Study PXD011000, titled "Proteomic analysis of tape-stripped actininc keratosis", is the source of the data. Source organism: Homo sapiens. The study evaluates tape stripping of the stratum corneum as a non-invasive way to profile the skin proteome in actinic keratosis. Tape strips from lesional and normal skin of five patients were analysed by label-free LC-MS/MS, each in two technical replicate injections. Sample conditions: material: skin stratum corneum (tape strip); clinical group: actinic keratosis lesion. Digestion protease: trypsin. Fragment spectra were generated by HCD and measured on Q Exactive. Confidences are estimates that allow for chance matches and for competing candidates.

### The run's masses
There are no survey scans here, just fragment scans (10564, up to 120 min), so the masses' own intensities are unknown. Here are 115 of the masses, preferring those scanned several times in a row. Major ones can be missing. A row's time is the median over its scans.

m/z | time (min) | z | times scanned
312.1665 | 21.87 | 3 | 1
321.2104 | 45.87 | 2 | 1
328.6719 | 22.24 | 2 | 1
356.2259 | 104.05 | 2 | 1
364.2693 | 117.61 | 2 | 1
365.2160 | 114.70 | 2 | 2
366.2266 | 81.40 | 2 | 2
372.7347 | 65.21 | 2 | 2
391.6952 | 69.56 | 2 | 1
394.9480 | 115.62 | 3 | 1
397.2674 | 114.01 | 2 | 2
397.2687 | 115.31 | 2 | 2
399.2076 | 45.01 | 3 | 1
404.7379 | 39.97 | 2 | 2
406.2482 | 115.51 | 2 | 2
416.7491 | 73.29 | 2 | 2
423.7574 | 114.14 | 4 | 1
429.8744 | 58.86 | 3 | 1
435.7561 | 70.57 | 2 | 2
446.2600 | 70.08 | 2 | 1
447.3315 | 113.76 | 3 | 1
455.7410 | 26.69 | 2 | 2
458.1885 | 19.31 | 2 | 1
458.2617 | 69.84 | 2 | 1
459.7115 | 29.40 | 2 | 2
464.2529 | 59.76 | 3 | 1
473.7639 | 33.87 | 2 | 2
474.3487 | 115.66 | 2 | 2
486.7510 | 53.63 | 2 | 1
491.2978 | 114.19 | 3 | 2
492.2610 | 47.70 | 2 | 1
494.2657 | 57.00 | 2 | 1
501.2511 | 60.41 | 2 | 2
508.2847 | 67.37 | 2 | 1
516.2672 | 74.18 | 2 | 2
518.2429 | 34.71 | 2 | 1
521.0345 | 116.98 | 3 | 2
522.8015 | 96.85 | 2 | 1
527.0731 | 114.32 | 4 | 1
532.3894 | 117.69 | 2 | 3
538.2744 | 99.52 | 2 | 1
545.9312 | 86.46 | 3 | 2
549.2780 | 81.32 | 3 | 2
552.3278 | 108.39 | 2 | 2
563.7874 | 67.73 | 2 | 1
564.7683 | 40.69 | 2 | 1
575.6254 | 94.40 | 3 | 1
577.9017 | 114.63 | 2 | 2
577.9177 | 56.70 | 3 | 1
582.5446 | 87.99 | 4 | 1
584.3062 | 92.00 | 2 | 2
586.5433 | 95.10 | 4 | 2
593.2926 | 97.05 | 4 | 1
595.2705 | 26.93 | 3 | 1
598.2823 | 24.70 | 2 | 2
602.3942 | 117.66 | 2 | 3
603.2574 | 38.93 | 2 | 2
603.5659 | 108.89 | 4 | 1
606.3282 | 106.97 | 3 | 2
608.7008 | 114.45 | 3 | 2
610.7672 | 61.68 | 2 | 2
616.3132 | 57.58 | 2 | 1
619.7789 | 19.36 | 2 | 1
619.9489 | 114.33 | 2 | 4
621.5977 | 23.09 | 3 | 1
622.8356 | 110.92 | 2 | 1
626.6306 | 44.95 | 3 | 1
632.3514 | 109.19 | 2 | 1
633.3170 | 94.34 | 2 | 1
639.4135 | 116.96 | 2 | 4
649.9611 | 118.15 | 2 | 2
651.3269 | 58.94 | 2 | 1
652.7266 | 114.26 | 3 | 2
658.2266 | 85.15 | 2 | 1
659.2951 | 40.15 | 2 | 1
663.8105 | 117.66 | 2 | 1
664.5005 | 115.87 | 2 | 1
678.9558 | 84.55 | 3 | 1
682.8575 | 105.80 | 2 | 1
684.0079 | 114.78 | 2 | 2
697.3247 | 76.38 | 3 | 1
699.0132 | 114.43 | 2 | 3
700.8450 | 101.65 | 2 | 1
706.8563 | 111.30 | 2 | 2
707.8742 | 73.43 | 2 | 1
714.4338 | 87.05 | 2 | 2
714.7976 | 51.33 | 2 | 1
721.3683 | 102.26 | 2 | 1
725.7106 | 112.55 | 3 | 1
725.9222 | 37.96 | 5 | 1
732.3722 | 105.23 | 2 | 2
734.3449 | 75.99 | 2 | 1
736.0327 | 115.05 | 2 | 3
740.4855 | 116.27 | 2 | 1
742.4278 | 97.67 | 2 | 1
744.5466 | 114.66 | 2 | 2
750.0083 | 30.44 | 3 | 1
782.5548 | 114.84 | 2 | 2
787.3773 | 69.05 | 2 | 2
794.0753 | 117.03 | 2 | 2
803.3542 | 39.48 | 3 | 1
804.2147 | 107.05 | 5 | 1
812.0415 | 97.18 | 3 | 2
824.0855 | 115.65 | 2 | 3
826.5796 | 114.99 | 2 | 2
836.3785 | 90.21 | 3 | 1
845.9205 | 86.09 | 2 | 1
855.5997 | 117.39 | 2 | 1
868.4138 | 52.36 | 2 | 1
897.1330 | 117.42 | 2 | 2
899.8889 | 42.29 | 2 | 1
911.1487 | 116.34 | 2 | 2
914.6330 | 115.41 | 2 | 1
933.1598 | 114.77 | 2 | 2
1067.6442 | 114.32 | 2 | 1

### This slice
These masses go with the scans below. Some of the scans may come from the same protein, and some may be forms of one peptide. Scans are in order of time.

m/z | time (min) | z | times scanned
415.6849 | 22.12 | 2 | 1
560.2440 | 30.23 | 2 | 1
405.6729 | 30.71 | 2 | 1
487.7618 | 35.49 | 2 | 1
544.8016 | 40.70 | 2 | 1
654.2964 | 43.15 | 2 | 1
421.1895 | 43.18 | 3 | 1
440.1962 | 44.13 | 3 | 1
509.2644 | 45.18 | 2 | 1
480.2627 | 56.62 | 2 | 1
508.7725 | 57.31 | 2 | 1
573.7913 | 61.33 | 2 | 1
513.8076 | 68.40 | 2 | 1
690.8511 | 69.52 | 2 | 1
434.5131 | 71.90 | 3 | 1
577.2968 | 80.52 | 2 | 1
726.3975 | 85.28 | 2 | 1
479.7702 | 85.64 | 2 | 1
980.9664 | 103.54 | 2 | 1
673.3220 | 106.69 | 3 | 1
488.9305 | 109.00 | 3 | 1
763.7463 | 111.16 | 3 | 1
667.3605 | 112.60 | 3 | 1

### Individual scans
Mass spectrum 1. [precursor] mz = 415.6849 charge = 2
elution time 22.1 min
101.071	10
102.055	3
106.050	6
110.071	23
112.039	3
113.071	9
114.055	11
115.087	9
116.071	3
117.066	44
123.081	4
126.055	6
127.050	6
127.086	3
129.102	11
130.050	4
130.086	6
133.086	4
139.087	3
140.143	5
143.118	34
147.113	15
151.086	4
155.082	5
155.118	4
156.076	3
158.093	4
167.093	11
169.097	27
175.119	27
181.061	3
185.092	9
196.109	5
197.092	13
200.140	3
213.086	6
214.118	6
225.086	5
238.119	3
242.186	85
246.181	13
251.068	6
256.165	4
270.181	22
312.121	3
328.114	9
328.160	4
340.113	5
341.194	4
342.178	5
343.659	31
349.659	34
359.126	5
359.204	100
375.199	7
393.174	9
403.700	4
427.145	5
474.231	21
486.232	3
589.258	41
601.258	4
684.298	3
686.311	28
Best match: [Carbamidomethyl]-SPDDPSR, probability 0.85; else other, probability 0.15
Ions assigned: a1 117.066 | y1-NH3 158.093 | y1 175.119 | a2 214.118 | PDD internal 328.114 | y3-H2O 341.194 | y3-NH3 342.178 | y6(2+) 343.659 | y3 359.204 | y4 474.231 | y5 589.258 | y6 686.311

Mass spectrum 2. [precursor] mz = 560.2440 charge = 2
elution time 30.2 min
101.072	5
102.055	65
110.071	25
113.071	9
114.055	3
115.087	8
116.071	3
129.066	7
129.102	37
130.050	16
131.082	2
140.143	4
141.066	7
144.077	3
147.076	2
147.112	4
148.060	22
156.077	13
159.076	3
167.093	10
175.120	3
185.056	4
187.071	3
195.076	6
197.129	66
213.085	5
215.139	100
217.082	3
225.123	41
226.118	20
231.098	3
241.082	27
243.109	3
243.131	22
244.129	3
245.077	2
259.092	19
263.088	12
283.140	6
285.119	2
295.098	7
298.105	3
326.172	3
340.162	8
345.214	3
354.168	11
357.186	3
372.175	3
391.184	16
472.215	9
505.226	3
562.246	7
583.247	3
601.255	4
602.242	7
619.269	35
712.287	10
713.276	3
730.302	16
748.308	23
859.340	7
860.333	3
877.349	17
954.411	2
Best match: ELEEGGNKDE, probability 0.99
Ions assigned: a1 102.055 | y1-H2O 130.050 | y1 148.060 | EG-CO internal 159.076 | EG internal 187.071 | a2 215.139 | b2-H2O 225.123 | EE-CO internal 231.098 | EE-H2O internal 241.082 | b2 243.131 | KD internal 244.129 | y2-H2O 245.077 | EE internal 259.092 | y2 263.088 | b3-H2O 354.168 | GGNK internal 357.186 | b3 372.175 | y3 391.184 | y4 505.226 | y5 562.246 | y6-H2O 601.255 | y6-NH3 602.242 | y6 619.269 | b7-NH3 712.287 | y7-H2O 730.302 | y7 748.308 | y8-H2O 859.340 | y8-NH3 860.333 | y8 877.349 | b9-H2O 954.411

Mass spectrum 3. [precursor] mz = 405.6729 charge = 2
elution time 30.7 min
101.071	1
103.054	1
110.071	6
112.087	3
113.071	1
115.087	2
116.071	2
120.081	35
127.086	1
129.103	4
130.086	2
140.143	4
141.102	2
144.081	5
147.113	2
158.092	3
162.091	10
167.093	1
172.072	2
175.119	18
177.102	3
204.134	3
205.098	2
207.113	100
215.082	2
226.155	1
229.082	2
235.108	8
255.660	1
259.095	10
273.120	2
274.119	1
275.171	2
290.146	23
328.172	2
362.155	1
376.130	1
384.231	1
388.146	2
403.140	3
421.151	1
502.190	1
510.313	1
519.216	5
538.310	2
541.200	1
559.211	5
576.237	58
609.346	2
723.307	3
Best match: SFGNDDR, probability 0.98
Ions assigned: R-NH3 immonium 112.087 | F immonium 120.081 | y1-NH3 158.092 | GN internal 172.072 | y1 175.119 | FG-CO internal 177.102 | FG internal 205.098 | a2 207.113 | b2 235.108 | y2-NH3 273.120 | b3-H2O 274.119 | y2 290.146 | y6(2+) 362.155 | y3-NH3 388.146 | y4-NH3 502.190 | y4 519.216 | y5-NH3 559.211 | y5 576.237 | y6 723.307

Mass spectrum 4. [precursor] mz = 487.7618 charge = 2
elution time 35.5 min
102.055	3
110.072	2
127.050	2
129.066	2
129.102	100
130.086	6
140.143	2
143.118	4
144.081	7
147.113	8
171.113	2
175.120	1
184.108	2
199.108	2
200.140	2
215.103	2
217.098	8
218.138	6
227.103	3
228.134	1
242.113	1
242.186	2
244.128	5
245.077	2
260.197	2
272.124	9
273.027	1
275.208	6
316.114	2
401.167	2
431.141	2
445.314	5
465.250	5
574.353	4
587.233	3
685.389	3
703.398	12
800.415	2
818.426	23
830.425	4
Best match: [Carbamidomethyl]-VDEEGLKK, probability 0.90
Ions assigned: E immonium 102.055 | a1 129.102 | y1-NH3 130.086 | GL-CO internal 143.118 | y1 147.113 | GL internal 171.113 | LK internal 242.186 | a2 244.128 | DE internal 245.077 | b2 272.124 | y2 275.208 | EEG internal 316.114 | b3 401.167 | DEEG internal 431.141 | y4 445.314 | y5 574.353 | b5 587.233 | y6-H2O 685.389 | y6 703.398 | y7-H2O 800.415 | y7 818.426

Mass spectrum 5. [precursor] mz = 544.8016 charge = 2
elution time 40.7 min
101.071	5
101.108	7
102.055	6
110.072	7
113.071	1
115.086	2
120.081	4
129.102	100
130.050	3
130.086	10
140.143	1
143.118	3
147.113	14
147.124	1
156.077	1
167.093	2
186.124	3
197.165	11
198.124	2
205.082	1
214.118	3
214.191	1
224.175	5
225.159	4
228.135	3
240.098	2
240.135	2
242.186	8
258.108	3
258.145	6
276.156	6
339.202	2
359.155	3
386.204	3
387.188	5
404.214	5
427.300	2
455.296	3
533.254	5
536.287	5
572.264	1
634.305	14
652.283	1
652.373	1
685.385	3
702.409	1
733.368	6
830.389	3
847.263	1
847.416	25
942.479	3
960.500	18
Best match: KLNVTEQEK, probability 0.99
Ions assigned: Q immonium 101.071 | a1 101.108 | E immonium 102.055 | y1-H2O 129.102 | y1-NH3 130.086 | y1 147.113 | NV-CO internal 186.124 | NV internal 214.118 | a2 214.191 | b2-H2O 224.175 | b2-NH3 225.159 | LN internal 228.135 | EQ-H2O internal 240.098 | b2 242.186 | EQ internal 258.108 | y2-H2O 258.145 | y2 276.156 | b3-NH3 339.202 | TEQ internal 359.155 | y3-H2O 386.204 | y3-NH3 387.188 | y3 404.214 | a4 427.300 | b4 455.296 | y4 533.254 | parent-NH3(2+) 536.287 | y5 634.305 | b6 685.385 | y6 733.368 | y7-NH3 830.389 | y7 847.416 | y8 960.500

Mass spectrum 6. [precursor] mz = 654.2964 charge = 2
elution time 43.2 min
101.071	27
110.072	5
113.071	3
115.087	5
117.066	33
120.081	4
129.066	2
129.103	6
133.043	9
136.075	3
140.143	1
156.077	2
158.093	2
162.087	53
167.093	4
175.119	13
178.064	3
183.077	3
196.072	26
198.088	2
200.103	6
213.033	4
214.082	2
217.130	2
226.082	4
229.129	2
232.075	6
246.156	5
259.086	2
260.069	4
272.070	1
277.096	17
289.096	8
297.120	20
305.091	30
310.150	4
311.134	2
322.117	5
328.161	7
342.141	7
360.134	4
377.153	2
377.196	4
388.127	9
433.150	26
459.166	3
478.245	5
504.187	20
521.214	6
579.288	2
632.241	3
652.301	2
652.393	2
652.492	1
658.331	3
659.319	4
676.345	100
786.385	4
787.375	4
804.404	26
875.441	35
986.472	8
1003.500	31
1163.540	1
Best match: [Carbamidomethyl]-SC[Carbamidomethyl]QAQPTTMAR, probability 0.90
Ions assigned: Q immonium 101.071 | a1 117.066 | C(cam) immonium 133.043 | y1-NH3 158.093 | y1 175.119 | QA internal 200.103 | y2-NH3 229.129 | y2 246.156 | a2 277.096 | C[Carbamidomethyl]Q internal 289.096 | b2 305.091 | QAQ internal 328.161 | C[Carbamidomethyl]QA internal 360.134 | y3 377.196 | b3 433.150 | y4 478.245 | b4 504.187 | y5 579.288 | b5 632.241 | y6-H2O 658.331 | y6-NH3 659.319 | y6 676.345 | y7-NH3 787.375 | y7 804.404 | y8 875.441 | y9-NH3 986.472 | y9 1003.500 | y10 1163.540

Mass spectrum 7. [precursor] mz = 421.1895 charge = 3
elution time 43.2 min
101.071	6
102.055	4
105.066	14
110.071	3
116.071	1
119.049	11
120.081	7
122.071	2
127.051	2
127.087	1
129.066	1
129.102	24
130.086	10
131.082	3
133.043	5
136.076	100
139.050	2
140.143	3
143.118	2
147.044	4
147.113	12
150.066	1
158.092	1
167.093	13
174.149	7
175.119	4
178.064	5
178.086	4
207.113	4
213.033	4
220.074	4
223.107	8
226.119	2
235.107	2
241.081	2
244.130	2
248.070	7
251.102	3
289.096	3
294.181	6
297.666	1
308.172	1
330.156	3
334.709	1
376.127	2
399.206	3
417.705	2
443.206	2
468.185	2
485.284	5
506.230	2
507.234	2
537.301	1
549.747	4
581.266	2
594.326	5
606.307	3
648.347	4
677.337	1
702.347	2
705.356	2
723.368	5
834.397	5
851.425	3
Best match: YSC[Carbamidomethyl]QEGDKFK, probability 0.99
Ions assigned: Q immonium 101.071 | E immonium 102.055 | F immonium 120.081 | y1-H2O 129.102 | y1-NH3 130.086 | C(cam) immonium 133.043 | Y immonium 136.076 | y1 147.113 | SC[Carbamidomethyl]-CO internal 220.074 | a2 223.107 | DK internal 244.130 | SC[Carbamidomethyl] internal 248.070 | b2 251.102 | C[Carbamidomethyl]Q internal 289.096 | y2 294.181 | y5(2+) 297.666 | SC[Carbamidomethyl]Q internal 376.127 | y7-NH3(2+) 417.705 | y8(2+) 506.230 | y4 537.301 | y9(2+) 549.747 | y5 594.326 | y6-H2O 705.356 | y6 723.368 | y7-NH3 834.397 | y7 851.425

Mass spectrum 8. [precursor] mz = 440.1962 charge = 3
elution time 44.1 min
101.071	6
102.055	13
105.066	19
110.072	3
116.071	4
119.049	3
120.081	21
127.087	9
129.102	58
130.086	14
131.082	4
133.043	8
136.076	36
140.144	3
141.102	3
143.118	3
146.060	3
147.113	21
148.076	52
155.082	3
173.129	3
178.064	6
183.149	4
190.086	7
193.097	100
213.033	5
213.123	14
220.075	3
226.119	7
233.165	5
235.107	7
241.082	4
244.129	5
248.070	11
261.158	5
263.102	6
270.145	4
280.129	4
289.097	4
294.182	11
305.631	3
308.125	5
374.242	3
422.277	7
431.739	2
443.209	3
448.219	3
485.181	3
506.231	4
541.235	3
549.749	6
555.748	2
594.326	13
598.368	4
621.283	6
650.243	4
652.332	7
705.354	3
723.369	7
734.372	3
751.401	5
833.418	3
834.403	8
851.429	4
Relative to scan 7, the neutral mass is about 57.02 Da heavier. Shared peaks include that scan's y1, y2, y5, y6, y7, y8(2+) and y9(2+). Moved by the same mass: scan 7's b2 to 308.125.
Best match: [Carbamidomethyl]-YSC[Carbamidomethyl]QEGDKFK, probability 0.85; else other, probability 0.15
Ions assigned: Q immonium 101.071 | E immonium 102.055 | F immonium 120.081 | y1-H2O 129.102 | y1-NH3 130.086 | C(cam) immonium 133.043 | Y immonium 136.076 | y1 147.113 | a1 193.097 | SC[Carbamidomethyl]-CO internal 220.075 | DK internal 244.129 | SC[Carbamidomethyl] internal 248.070 | a2 280.129 | C[Carbamidomethyl]Q internal 289.097 | y2 294.182 | b2 308.125 | y3 422.277 | GDKF internal 448.219 | y8(2+) 506.231 | y9-NH3(2+) 541.235 | y9(2+) 549.749 | y5 594.326 | y6-H2O 705.354 | y6 723.369 | y7-H2O 833.418 | y7-NH3 834.403 | y7 851.429

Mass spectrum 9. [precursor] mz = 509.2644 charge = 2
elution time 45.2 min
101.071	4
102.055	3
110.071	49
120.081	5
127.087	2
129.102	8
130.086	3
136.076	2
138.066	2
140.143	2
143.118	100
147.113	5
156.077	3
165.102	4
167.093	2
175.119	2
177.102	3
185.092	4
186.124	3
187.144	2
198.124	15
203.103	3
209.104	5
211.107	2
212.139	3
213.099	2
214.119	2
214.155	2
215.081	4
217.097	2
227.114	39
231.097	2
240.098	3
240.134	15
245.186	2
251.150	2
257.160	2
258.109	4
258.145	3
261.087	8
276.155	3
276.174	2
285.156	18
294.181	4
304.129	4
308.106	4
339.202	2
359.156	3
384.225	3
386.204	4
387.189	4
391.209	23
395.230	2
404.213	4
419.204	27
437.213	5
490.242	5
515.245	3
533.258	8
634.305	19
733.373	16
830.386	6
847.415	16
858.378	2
Against scan 5, the neutral mass is about 71.07 Da lighter. Shared peaks include that scan's y1, y2, y3, y4, y5, y6 and y7. Moved by the same mass: that scan's b4 to 384.225 (b3 here).
Best match: [Carbamidomethyl]-LNVTEQEK, probability 0.90
Ions assigned: Q immonium 101.071 | E immonium 102.055 | y1-H2O 129.102 | y1-NH3 130.086 | a1 143.118 | y1 147.113 | NV-CO internal 186.124 | TE-CO internal 203.103 | NV internal 214.119 | TE internal 231.097 | EQ-H2O internal 240.098 | a2 257.160 | EQ internal 258.109 | y2-H2O 258.145 | y2 276.155 | b2 285.156 | TEQ internal 359.156 | b3 384.225 | y3-H2O 386.204 | y3-NH3 387.189 | y3 404.213 | y4-H2O 515.245 | y4 533.258 | y5 634.305 | y6 733.373 | y7-NH3 830.386 | y7 847.415

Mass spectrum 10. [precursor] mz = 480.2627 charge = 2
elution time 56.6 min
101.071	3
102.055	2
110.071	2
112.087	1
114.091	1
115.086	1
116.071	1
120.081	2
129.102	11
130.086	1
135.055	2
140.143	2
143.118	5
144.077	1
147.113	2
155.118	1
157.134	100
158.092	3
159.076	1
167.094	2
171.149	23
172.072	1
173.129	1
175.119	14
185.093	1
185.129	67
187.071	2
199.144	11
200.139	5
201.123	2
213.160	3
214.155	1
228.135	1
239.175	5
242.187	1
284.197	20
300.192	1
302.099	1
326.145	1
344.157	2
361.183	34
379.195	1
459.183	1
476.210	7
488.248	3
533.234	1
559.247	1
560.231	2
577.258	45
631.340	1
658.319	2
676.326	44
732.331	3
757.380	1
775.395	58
Best match: AIVVTDGER, probability 0.99
Ions assigned: E immonium 102.055 | R-NH3 immonium 112.087 | a2 157.134 | y1-NH3 158.092 | GE-CO internal 159.076 | VV-CO internal 171.149 | VT-CO internal 173.129 | y1 175.119 | b2 185.129 | GE internal 187.071 | VV internal 199.144 | VT internal 201.123 | IV internal 213.160 | b3 284.197 | VVT internal 300.192 | DGE internal 302.099 | y3-NH3 344.157 | y3 361.183 | y7-H2O(2+) 379.195 | y4-NH3 459.183 | y4 476.210 | y5-H2O 559.247 | y5-NH3 560.231 | y5 577.258 | y6-H2O 658.319 | y6 676.326 | y7-H2O 757.380 | y7 775.395

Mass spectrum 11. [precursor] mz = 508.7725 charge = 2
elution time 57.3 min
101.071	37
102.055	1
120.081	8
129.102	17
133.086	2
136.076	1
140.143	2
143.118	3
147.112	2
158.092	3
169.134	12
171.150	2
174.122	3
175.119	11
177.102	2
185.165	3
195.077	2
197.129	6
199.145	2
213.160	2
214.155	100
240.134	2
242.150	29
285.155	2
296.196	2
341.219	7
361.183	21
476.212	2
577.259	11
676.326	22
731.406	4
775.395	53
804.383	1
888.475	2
Relative to scan 10, the neutral mass is about 57.02 Da heavier. Shared peaks include that scan's y1, y3, y4, y5, y6 and y7. Shifted by that mass: that scan's b2 to 242.150, b3 to 341.219.
Best match: [Carbamidomethyl]-AIVVTDGER, probability 0.85; else other, probability 0.15
Ions assigned: a1 101.071 | E immonium 102.055 | y1-NH3 158.092 | VV-CO internal 171.150 | y1 175.119 | IV-CO internal 185.165 | VV internal 199.145 | IV internal 213.160 | a2 214.155 | b2 242.150 | b3 341.219 | y3 361.183 | y4 476.212 | y5 577.259 | y6 676.326 | y7 775.395 | y8 888.475

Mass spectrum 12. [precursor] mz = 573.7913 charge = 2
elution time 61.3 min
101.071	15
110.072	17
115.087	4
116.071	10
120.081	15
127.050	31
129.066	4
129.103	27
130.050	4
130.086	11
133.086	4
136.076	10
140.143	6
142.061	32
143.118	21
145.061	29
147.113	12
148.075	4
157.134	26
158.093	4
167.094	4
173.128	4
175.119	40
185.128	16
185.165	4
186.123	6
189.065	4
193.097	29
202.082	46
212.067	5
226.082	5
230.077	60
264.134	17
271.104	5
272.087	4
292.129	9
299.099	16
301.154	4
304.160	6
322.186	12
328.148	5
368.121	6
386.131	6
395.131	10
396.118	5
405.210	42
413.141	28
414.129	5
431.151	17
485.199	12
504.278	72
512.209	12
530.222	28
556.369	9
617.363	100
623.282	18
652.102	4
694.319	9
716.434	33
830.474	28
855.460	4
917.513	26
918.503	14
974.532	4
Best match: [Carbamidomethyl]-DGSNVIVTER, probability 0.75; else D[Carbamidomethyl]GSNVIVTER, probability 0.10
The peaks do not settle the modification site.
Ions assigned for the first candidate: a1 145.061 | y1-NH3 158.093 | y1 175.119 | a2 202.082 | b2-H2O 212.067 | b2 230.077 | b3-H2O 299.099 | y2 304.160 | y3 405.210 | b4-H2O 413.141 | b4-NH3 414.129 | b4 431.151 | y4 504.278 | b5-H2O 512.209 | b5 530.222 | y5 617.363 | y6 716.434 | y7 830.474 | y8 917.513 | y9 974.532

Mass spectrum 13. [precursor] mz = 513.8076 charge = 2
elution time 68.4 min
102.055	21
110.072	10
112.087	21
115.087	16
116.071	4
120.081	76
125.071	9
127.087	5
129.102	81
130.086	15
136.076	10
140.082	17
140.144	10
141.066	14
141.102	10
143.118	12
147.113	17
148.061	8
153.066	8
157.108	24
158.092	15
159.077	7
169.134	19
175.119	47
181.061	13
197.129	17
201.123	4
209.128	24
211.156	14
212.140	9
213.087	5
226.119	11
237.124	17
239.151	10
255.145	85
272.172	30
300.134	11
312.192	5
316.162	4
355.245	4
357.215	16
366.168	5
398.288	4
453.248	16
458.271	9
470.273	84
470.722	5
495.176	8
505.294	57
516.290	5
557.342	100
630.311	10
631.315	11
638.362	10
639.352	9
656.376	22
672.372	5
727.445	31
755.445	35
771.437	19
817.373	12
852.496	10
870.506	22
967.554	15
Best match: RVVDVSVPR, probability 0.99
Ions assigned: R-NH3 immonium 112.087 | y1-H2O 157.108 | y1-NH3 158.092 | VP-CO internal 169.134 | y1 175.119 | VP internal 197.129 | b2-NH3 239.151 | y2-NH3 255.145 | y2 272.172 | b3 355.245 | b4-NH3 453.248 | y4 458.271 | b4 470.273 | parent-NH3(2+) 505.294 | y5 557.342 | b6-H2O 638.362 | b6-NH3 639.352 | b6 656.376 | y6 672.372 | a7 727.445 | b7 755.445 | y7 771.437 | b8 852.496 | y8 870.506

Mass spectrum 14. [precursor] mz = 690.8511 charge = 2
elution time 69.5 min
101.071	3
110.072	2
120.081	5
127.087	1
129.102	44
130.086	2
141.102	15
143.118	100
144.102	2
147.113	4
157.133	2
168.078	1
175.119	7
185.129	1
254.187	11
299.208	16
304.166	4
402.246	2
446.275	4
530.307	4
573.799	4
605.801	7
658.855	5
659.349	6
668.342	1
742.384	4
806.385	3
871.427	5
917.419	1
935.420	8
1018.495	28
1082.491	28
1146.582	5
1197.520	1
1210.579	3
Best match: [Carbamidomethyl]-IKFEM[Oxidation]EQNLR, probability 0.85; else other, probability 0.15
Ions assigned: Q immonium 101.071 | F immonium 120.081 | a1 143.118 | y1 175.119 | b2 299.208 | y3 402.246 | b3 446.275 | y4 530.307 | y9-CH4SO(2+) 573.799 | y9(2+) 605.801 | parent-CH4SO(2+) 658.855 | y5 659.349 | y6-CH4SO 742.384 | y6 806.385 | y7-CH4SO 871.427 | y7-H2O 917.419 | y7 935.420 | y8-CH4SO 1018.495 | y8 1082.491 | y9 1210.579

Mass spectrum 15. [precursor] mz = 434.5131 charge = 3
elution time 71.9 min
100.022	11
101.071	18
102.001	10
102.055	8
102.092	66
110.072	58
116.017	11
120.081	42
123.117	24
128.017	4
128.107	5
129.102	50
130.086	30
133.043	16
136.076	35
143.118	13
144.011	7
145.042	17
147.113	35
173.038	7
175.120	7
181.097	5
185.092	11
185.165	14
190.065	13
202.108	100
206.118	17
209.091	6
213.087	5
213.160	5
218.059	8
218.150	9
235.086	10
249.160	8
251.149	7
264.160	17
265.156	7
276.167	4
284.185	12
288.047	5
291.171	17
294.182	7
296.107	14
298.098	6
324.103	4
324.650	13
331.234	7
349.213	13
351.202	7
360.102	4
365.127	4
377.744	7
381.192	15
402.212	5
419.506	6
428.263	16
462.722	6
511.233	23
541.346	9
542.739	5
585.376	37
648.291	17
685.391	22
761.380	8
Best match: [Carbamidomethyl]-C[Carbamidomethyl]C[Carbamidomethyl]YLHC[Carbamidomethyl]GFK, probability 0.90
Ions assigned: H immonium 110.072 | F immonium 120.081 | y1-H2O 129.102 | y1-NH3 130.086 | C(cam) immonium 133.043 | Y immonium 136.076 | y1 147.113 | a1 190.065 | b1 218.059 | y2 294.182 | y5(2+) 324.650 | y3 351.202 | C[Carbamidomethyl]GF internal 365.127 | y6(2+) 381.192 | y7(2+) 462.722 | y4 511.233 | y8(2+) 542.739 | y5 648.291 | y6 761.380

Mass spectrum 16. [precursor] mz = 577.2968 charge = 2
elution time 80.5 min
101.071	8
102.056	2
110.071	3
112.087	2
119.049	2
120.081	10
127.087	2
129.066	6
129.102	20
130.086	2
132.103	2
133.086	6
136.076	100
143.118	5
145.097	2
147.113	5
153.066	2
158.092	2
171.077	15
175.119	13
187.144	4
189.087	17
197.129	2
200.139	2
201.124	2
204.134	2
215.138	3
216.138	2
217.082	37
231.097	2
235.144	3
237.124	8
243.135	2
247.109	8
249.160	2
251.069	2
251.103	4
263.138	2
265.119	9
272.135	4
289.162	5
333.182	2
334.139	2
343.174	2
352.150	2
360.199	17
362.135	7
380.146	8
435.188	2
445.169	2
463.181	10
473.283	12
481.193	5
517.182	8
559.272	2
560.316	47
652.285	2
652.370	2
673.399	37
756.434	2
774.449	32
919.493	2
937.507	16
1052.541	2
Best match: TDYTLSIANR, probability 0.99
Ions assigned: R-NH3 immonium 112.087 | Y immonium 136.076 | y1-NH3 158.092 | y1 175.119 | TL-CO internal 187.144 | a2 189.087 | TL-H2O internal 197.129 | LS internal 201.124 | TL internal 215.138 | b2 217.082 | YT-CO internal 237.124 | YT-H2O internal 247.109 | YT internal 265.119 | y2-NH3 272.135 | y2 289.162 | y3-NH3 343.174 | a3 352.150 | y3 360.199 | b3-H2O 362.135 | b3 380.146 | b4-H2O 463.181 | y4 473.283 | b4 481.193 | y5 560.316 | y6 673.399 | y7-H2O 756.434 | y7 774.449 | y8-H2O 919.493 | y8 937.507 | y9 1052.541

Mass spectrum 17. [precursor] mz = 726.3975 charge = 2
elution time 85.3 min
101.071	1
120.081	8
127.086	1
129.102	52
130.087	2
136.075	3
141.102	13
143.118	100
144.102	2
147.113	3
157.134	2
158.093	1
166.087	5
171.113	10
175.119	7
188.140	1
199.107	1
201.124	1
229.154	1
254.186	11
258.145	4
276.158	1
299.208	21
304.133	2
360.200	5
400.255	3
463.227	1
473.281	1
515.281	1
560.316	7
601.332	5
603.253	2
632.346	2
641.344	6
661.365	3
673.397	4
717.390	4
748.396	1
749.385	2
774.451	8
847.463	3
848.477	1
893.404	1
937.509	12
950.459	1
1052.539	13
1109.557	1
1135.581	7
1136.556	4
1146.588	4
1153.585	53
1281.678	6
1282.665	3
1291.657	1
Compared with scan 16, this peptide measures about 298.20 Da heavier. The peaks in common include scan 16's y1, y3, y4, y5, y6, y7, y8 and y9. Moved by the same mass: scan 16's b2 to 515.281 (b4 here).
Best match: [Carbamidomethyl]-IKTDYTLSIANR, probability 0.70; else other, probability 0.30
Ions assigned: Y immonium 136.075 | a1 143.118 | y1-NH3 158.093 | b1 171.113 | y1 175.119 | LS internal 201.124 | b2 299.208 | y3 360.200 | b3 400.255 | y4 473.281 | b4 515.281 | y5 560.316 | y11(2+) 641.344 | y6 673.397 | parent-H2O(2+) 717.390 | y7 774.451 | y8 937.509 | y9 1052.539 | y10-H2O 1135.581 | y10-NH3 1136.556 | y10 1153.585 | y11 1281.678

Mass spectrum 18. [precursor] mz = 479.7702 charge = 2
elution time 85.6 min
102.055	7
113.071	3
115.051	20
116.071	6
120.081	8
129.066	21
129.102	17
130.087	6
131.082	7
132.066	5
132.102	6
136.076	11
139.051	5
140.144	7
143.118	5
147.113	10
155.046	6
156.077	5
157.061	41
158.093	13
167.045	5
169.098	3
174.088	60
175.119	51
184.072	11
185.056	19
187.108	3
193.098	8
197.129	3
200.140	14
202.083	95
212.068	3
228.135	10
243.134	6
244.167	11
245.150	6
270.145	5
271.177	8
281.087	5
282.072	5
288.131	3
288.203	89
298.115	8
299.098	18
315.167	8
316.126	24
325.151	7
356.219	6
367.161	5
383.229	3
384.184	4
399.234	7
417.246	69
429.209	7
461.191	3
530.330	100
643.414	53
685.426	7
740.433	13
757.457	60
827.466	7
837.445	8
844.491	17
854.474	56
Best match: NSNLLEIR, probability 0.99
Ions assigned: E immonium 102.055 | y1-NH3 158.093 | a2 174.088 | y1 175.119 | b2-H2O 184.072 | b2-NH3 185.056 | NL-CO internal 200.140 | b2 202.083 | NL internal 228.135 | LE internal 243.134 | y2-NH3 271.177 | a3 288.131 | y2 288.203 | b3-H2O 298.115 | b3-NH3 299.098 | SNL internal 315.167 | b3 316.126 | LLE internal 356.219 | y3-H2O 399.234 | y3 417.246 | b4 429.209 | y4 530.330 | y5 643.414 | y6-NH3 740.433 | y6 757.457 | y7-NH3 827.466 | y7 844.491

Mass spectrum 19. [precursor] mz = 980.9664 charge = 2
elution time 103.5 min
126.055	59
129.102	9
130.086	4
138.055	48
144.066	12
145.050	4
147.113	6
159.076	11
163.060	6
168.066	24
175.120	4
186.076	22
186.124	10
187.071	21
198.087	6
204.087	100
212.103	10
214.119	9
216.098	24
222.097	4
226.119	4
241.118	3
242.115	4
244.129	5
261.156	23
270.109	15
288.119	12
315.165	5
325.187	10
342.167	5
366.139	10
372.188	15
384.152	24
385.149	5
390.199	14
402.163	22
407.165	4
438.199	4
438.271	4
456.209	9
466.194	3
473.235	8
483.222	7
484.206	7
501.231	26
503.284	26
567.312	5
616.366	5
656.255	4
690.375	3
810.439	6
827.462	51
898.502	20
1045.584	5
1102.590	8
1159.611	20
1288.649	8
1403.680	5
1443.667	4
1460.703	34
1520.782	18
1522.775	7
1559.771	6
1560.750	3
Best match: DATNVGDEGGFAPNILENK, probability 0.99
Ions assigned: y1-H2O 129.102 | y1-NH3 130.086 | y1 147.113 | a2 159.076 | NV-CO internal 186.124 | b2 187.071 | TN-H2O internal 198.087 | PN internal 212.103 | NV internal 214.119 | TN internal 216.098 | y2-NH3 244.129 | y2 261.156 | b3-H2O 270.109 | b3 288.119 | TNV internal 315.165 | PNI internal 325.187 | y3-H2O 372.188 | b4-H2O 384.152 | y3 390.199 | b4 402.163 | PNIL internal 438.271 | a5 473.235 | b5-H2O 483.222 | b5-NH3 484.206 | b5 501.231 | y4 503.284 | PNILE internal 567.312 | y5 616.366 | b7-NH3 656.255 | y7-NH3 810.439 | y7 827.462 | y8 898.502 | y10 1102.590 | y11 1159.611 | y12 1288.649 | y13 1403.680 | y14-NH3 1443.667 | y14 1460.703 | y15 1559.771

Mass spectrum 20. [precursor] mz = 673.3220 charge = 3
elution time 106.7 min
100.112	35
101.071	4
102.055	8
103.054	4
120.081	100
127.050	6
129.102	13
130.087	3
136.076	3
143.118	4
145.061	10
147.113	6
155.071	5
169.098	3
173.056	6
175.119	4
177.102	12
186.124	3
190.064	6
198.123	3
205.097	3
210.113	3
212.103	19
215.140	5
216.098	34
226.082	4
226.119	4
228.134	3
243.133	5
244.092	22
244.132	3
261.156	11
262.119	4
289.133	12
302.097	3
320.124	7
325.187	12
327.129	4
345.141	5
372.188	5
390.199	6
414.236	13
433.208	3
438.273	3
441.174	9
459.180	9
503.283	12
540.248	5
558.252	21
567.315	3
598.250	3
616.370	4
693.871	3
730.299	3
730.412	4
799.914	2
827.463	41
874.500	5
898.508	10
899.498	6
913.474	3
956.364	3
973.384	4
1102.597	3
Relative to scan 19, this peptide measures about 57.03 Da heavier. Recurring here: that scan's y1, y2, y3, y4, y5, y7, y8 and y10. Moved by the same mass: that scan's b2 to 244.092, b3 to 345.141, b4 to 459.180, b5 to 558.252.
Best match: [Carbamidomethyl]-DATNVGDEGGFAPNILENK, probability 0.85; else other, probability 0.15
Ions assigned: E immonium 102.055 | F immonium 120.081 | y1-H2O 129.102 | y1-NH3 130.087 | a1 145.061 | y1 147.113 | AP internal 169.098 | b1 173.056 | GF-CO internal 177.102 | GF internal 205.097 | PN internal 212.103 | LE-CO internal 215.140 | a2 216.098 | b2-H2O 226.082 | NI internal 228.134 | LE internal 243.133 | b2 244.092 | y2-NH3 244.132 | y2 261.156 | GGF internal 262.119 | GDE internal 302.097 | PNI internal 325.187 | b3-H2O 327.129 | b3 345.141 | y3-H2O 372.188 | y3 390.199 | y7(2+) 414.236 | PNIL internal 438.273 | b4-H2O 441.174 | b4 459.180 | y4 503.283 | b5-H2O 540.248 | b5 558.252 | PNILE internal 567.315 | b6-NH3 598.250 | y5 616.370 | b7 730.299 | y6 730.412 | y7 827.463 | y8 898.508 | b10-NH3 956.364 | b10 973.384 | y10 1102.597

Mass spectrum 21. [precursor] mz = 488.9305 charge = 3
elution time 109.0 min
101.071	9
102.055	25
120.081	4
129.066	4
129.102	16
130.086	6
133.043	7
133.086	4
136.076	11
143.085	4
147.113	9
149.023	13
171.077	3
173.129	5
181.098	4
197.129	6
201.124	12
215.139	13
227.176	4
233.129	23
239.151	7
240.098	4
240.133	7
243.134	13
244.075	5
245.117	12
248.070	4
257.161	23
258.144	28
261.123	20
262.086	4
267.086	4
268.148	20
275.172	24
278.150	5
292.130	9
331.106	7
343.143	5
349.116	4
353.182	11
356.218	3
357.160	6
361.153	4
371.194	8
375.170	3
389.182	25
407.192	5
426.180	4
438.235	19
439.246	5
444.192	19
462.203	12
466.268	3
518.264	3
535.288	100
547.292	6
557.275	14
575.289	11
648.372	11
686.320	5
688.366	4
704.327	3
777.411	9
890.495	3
Best match: LSC[Carbamidomethyl]TILEIPYQK, probability 0.99
Ions assigned: Q immonium 101.071 | E immonium 102.055 | y1-H2O 129.102 | y1-NH3 130.086 | C(cam) immonium 133.043 | Y immonium 136.076 | y1 147.113 | a2 173.129 | TI-H2O internal 197.129 | b2 201.124 | TI internal 215.139 | IL internal 227.176 | PY-CO internal 233.129 | LE internal 243.134 | C[Carbamidomethyl]T-H2O internal 244.075 | SC[Carbamidomethyl] internal 248.070 | y2-H2O 257.161 | y2-NH3 258.144 | PY internal 261.123 | C[Carbamidomethyl]T internal 262.086 | y4(2+) 268.148 | y2 275.172 | YQ internal 292.130 | SC[Carbamidomethyl]T-H2O internal 331.106 | b3-H2O 343.143 | SC[Carbamidomethyl]T internal 349.116 | ILE internal 356.218 | C[Carbamidomethyl]TI-H2O internal 357.160 | b3 361.153 | C[Carbamidomethyl]TI internal 375.170 | PYQ internal 389.182 | y3 438.235 | b4-H2O 444.192 | b4 462.203 | y4-NH3 518.264 | y4 535.288 | a5 547.292 | b5-H2O 557.275 | b5 575.289 | y5 648.372 | b6 688.366 | y6 777.411 | y7 890.495

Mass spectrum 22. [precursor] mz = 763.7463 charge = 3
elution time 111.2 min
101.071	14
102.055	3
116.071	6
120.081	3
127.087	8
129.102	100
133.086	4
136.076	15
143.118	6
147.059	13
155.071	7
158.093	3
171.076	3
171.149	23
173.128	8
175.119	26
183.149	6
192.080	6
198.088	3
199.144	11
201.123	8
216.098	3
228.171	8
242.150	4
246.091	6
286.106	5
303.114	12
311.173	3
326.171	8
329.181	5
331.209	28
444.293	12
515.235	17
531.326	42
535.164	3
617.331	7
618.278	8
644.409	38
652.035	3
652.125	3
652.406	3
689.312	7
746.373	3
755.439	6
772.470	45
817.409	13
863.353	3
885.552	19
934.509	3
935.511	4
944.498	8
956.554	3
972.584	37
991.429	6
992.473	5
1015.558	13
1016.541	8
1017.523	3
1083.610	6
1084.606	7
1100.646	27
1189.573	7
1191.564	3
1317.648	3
Best match: no peptide assigned

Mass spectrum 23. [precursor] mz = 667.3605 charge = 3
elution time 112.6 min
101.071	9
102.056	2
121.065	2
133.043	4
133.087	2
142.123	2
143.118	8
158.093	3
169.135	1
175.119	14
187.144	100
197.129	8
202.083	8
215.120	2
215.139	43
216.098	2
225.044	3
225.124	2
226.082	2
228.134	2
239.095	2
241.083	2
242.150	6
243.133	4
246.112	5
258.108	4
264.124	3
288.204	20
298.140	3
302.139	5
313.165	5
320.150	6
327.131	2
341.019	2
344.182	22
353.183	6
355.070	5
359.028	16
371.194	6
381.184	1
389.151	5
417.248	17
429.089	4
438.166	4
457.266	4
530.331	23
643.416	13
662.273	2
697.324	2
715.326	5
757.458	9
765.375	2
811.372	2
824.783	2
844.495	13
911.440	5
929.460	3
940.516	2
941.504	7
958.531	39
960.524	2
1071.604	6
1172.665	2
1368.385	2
Compared with scan 18, the neutral mass is about 1041.53 Da heavier. The peaks in common include scan 18's y1, y2, y3, y4, y5, y6 and y7.
Best match: TIEIQENTLNSNLLEIR, probability 0.99
Ions assigned: Q immonium 101.071 | E immonium 102.056 | y1-NH3 158.093 | y1 175.119 | a2 187.144 | b2-H2O 197.129 | NS internal 202.083 | b2 215.139 | NT internal 216.098 | IE-H2O internal 225.124 | LN internal 228.134 | IQ internal 242.150 | IE internal 243.133 | QE internal 258.108 | y2 288.204 | b3 344.182 | EIQ-H2O internal 353.183 | EIQ internal 371.194 | y3 417.248 | b4 457.266 | y4 530.331 | y5 643.416 | y6 757.458 | y7 844.495 | b8-H2O 911.440 | b8 929.460 | y8-H2O 940.516 | y8-NH3 941.504 | y8 958.531 | y10 1172.665

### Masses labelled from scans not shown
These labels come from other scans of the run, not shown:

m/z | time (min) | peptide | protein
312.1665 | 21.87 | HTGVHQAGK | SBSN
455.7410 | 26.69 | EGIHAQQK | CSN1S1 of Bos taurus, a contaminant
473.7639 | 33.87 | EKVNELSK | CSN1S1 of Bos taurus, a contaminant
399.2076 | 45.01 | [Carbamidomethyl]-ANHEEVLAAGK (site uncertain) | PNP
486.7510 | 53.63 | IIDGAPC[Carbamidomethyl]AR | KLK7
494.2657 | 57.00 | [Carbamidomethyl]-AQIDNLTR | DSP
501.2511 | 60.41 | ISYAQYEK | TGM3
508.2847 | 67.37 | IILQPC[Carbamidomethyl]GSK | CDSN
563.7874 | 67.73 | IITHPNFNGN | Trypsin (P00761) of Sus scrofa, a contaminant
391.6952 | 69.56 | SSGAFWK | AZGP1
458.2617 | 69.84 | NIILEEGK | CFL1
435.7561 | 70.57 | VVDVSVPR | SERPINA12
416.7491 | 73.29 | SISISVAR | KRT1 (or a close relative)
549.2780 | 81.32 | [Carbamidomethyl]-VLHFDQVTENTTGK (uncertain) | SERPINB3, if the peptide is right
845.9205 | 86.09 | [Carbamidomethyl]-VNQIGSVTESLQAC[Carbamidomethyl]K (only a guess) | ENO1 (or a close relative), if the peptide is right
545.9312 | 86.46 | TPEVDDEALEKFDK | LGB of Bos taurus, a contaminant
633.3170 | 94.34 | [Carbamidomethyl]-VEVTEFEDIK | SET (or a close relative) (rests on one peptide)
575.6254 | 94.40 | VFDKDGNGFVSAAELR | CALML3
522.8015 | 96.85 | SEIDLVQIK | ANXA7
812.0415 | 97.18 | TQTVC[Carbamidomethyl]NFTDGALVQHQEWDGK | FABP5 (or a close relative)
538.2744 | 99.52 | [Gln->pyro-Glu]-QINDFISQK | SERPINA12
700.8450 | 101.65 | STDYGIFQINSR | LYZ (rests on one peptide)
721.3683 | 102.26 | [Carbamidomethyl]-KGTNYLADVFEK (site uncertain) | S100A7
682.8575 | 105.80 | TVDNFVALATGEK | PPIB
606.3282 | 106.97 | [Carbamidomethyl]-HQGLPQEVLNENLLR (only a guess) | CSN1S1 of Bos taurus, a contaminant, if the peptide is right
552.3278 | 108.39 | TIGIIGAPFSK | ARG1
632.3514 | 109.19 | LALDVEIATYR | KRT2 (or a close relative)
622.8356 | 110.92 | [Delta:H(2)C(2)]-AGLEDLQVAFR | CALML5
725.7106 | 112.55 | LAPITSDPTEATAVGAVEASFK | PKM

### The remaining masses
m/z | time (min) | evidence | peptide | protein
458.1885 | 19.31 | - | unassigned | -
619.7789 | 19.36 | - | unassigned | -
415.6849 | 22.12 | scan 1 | [Carbamidomethyl]-SPDDPSR | ENO1
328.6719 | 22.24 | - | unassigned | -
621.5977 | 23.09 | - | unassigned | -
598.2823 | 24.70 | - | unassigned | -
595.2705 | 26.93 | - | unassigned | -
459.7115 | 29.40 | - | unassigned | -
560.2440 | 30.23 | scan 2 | ELEEGGNKDE | WFDC12
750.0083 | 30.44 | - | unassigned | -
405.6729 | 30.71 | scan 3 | SFGNDDR | DSG1
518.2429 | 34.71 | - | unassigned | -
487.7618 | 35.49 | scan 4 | [Carbamidomethyl]-VDEEGLKK | S100A2
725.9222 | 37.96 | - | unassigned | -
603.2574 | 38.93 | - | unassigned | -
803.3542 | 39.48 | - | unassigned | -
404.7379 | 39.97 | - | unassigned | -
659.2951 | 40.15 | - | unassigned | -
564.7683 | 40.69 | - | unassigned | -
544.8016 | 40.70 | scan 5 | KLNVTEQEK | ENO1
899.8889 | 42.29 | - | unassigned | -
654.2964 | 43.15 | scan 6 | [Carbamidomethyl]-SC[Carbamidomethyl]QAQPTTMAR | CSN3 of Bos taurus, a contaminant
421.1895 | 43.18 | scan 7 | YSC[Carbamidomethyl]QEGDKFK | S100A2
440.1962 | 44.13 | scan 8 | [Carbamidomethyl]-YSC[Carbamidomethyl]QEGDKFK | S100A2
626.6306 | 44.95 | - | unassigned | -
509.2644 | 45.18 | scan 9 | [Carbamidomethyl]-LNVTEQEK | ENO1
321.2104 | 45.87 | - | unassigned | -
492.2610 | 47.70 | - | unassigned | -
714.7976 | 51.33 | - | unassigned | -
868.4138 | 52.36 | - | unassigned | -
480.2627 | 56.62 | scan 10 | AIVVTDGER | ME1
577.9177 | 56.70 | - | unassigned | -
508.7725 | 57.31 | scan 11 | [Carbamidomethyl]-AIVVTDGER | ME1
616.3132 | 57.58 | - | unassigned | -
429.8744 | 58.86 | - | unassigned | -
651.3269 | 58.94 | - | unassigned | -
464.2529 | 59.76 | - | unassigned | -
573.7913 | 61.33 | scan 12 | [Carbamidomethyl]-DGSNVIVTER (site uncertain) | DSG1
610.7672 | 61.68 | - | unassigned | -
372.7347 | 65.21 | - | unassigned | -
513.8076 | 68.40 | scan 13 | RVVDVSVPR | SERPINA12
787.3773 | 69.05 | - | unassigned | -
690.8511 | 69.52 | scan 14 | [Carbamidomethyl]-IKFEM[Oxidation]EQNLR | KRT9 (or a close relative)
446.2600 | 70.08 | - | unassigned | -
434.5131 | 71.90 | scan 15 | [Carbamidomethyl]-C[Carbamidomethyl]C[Carbamidomethyl]YLHC[Carbamidomethyl]GFK | WFDC12
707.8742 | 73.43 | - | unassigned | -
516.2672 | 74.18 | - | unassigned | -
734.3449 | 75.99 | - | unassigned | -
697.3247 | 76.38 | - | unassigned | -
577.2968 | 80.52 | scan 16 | TDYTLSIANR | SERPINB12
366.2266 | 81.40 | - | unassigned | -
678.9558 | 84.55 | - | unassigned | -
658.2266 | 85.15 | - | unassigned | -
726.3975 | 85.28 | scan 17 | [Carbamidomethyl]-IKTDYTLSIANR (uncertain) | SERPINB12, if the peptide is right
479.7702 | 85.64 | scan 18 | NSNLLEIR | DSG1
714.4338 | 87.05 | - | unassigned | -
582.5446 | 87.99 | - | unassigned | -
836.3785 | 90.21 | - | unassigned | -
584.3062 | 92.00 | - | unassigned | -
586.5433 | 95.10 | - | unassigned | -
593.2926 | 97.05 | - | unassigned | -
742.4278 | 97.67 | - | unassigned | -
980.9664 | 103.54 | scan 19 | DATNVGDEGGFAPNILENK | ENO1
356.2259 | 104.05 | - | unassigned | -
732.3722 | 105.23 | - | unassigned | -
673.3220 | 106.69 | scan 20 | [Carbamidomethyl]-DATNVGDEGGFAPNILENK | ENO1
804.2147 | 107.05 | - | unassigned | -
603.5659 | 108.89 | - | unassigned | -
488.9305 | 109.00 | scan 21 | LSC[Carbamidomethyl]TILEIPYQK | SERPINA12
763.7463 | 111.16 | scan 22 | unassigned | -
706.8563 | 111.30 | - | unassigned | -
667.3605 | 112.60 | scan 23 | TIEIQENTLNSNLLEIR | DSG1
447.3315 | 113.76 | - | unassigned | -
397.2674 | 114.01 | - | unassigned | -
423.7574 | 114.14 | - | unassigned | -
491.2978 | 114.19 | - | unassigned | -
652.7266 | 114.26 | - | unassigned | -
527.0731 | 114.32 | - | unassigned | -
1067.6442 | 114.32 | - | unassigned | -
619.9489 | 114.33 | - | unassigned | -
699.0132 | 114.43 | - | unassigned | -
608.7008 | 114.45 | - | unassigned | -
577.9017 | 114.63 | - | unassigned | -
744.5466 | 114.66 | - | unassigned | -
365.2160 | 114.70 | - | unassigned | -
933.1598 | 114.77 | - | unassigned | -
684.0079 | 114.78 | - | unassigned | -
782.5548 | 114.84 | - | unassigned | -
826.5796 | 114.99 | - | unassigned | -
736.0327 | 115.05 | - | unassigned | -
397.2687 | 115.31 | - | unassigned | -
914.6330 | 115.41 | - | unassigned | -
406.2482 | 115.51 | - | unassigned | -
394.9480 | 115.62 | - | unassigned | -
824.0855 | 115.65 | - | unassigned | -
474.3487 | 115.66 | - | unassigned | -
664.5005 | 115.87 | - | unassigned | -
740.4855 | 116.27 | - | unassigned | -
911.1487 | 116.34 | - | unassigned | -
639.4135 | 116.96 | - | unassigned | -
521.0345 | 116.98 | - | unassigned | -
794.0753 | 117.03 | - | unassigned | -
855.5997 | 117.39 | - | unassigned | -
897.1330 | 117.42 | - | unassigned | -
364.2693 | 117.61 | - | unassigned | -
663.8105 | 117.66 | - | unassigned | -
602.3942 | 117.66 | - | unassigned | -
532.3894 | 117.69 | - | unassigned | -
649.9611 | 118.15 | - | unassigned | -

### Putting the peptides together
- Scans 1, 5, 9, 19 and 20: 4 peptides of Alpha-enolase (ENO1, P06733). These scans cover residues 81-89, 203-221 and 263-269 of its 434 residues.
- Scans 2 and 15: 2 peptides of WAP four-disulfide core domain protein 12 (WFDC12, Q8WWY7). These scans cover residues 61-69 and 76-85 of its 111 residues.
- Scans 3, 12, 18 and 23: 4 peptides of Desmoglein-1 (DSG1, Q02413). These scans cover residues 275-291, 485-491 and 888-897 of its 1049 residues.
- Scans 4, 7 and 8: 2 peptides of Protein S100-A2 (S100A2, P29034). These scans cover residues 20-29 and 51-58 of its 98 residues.
- Scans 13 and 21: 2 peptides of Serpin A12 (SERPINA12, Q8IW75). These scans cover residues 255-266 and 302-310 of its 414 residues.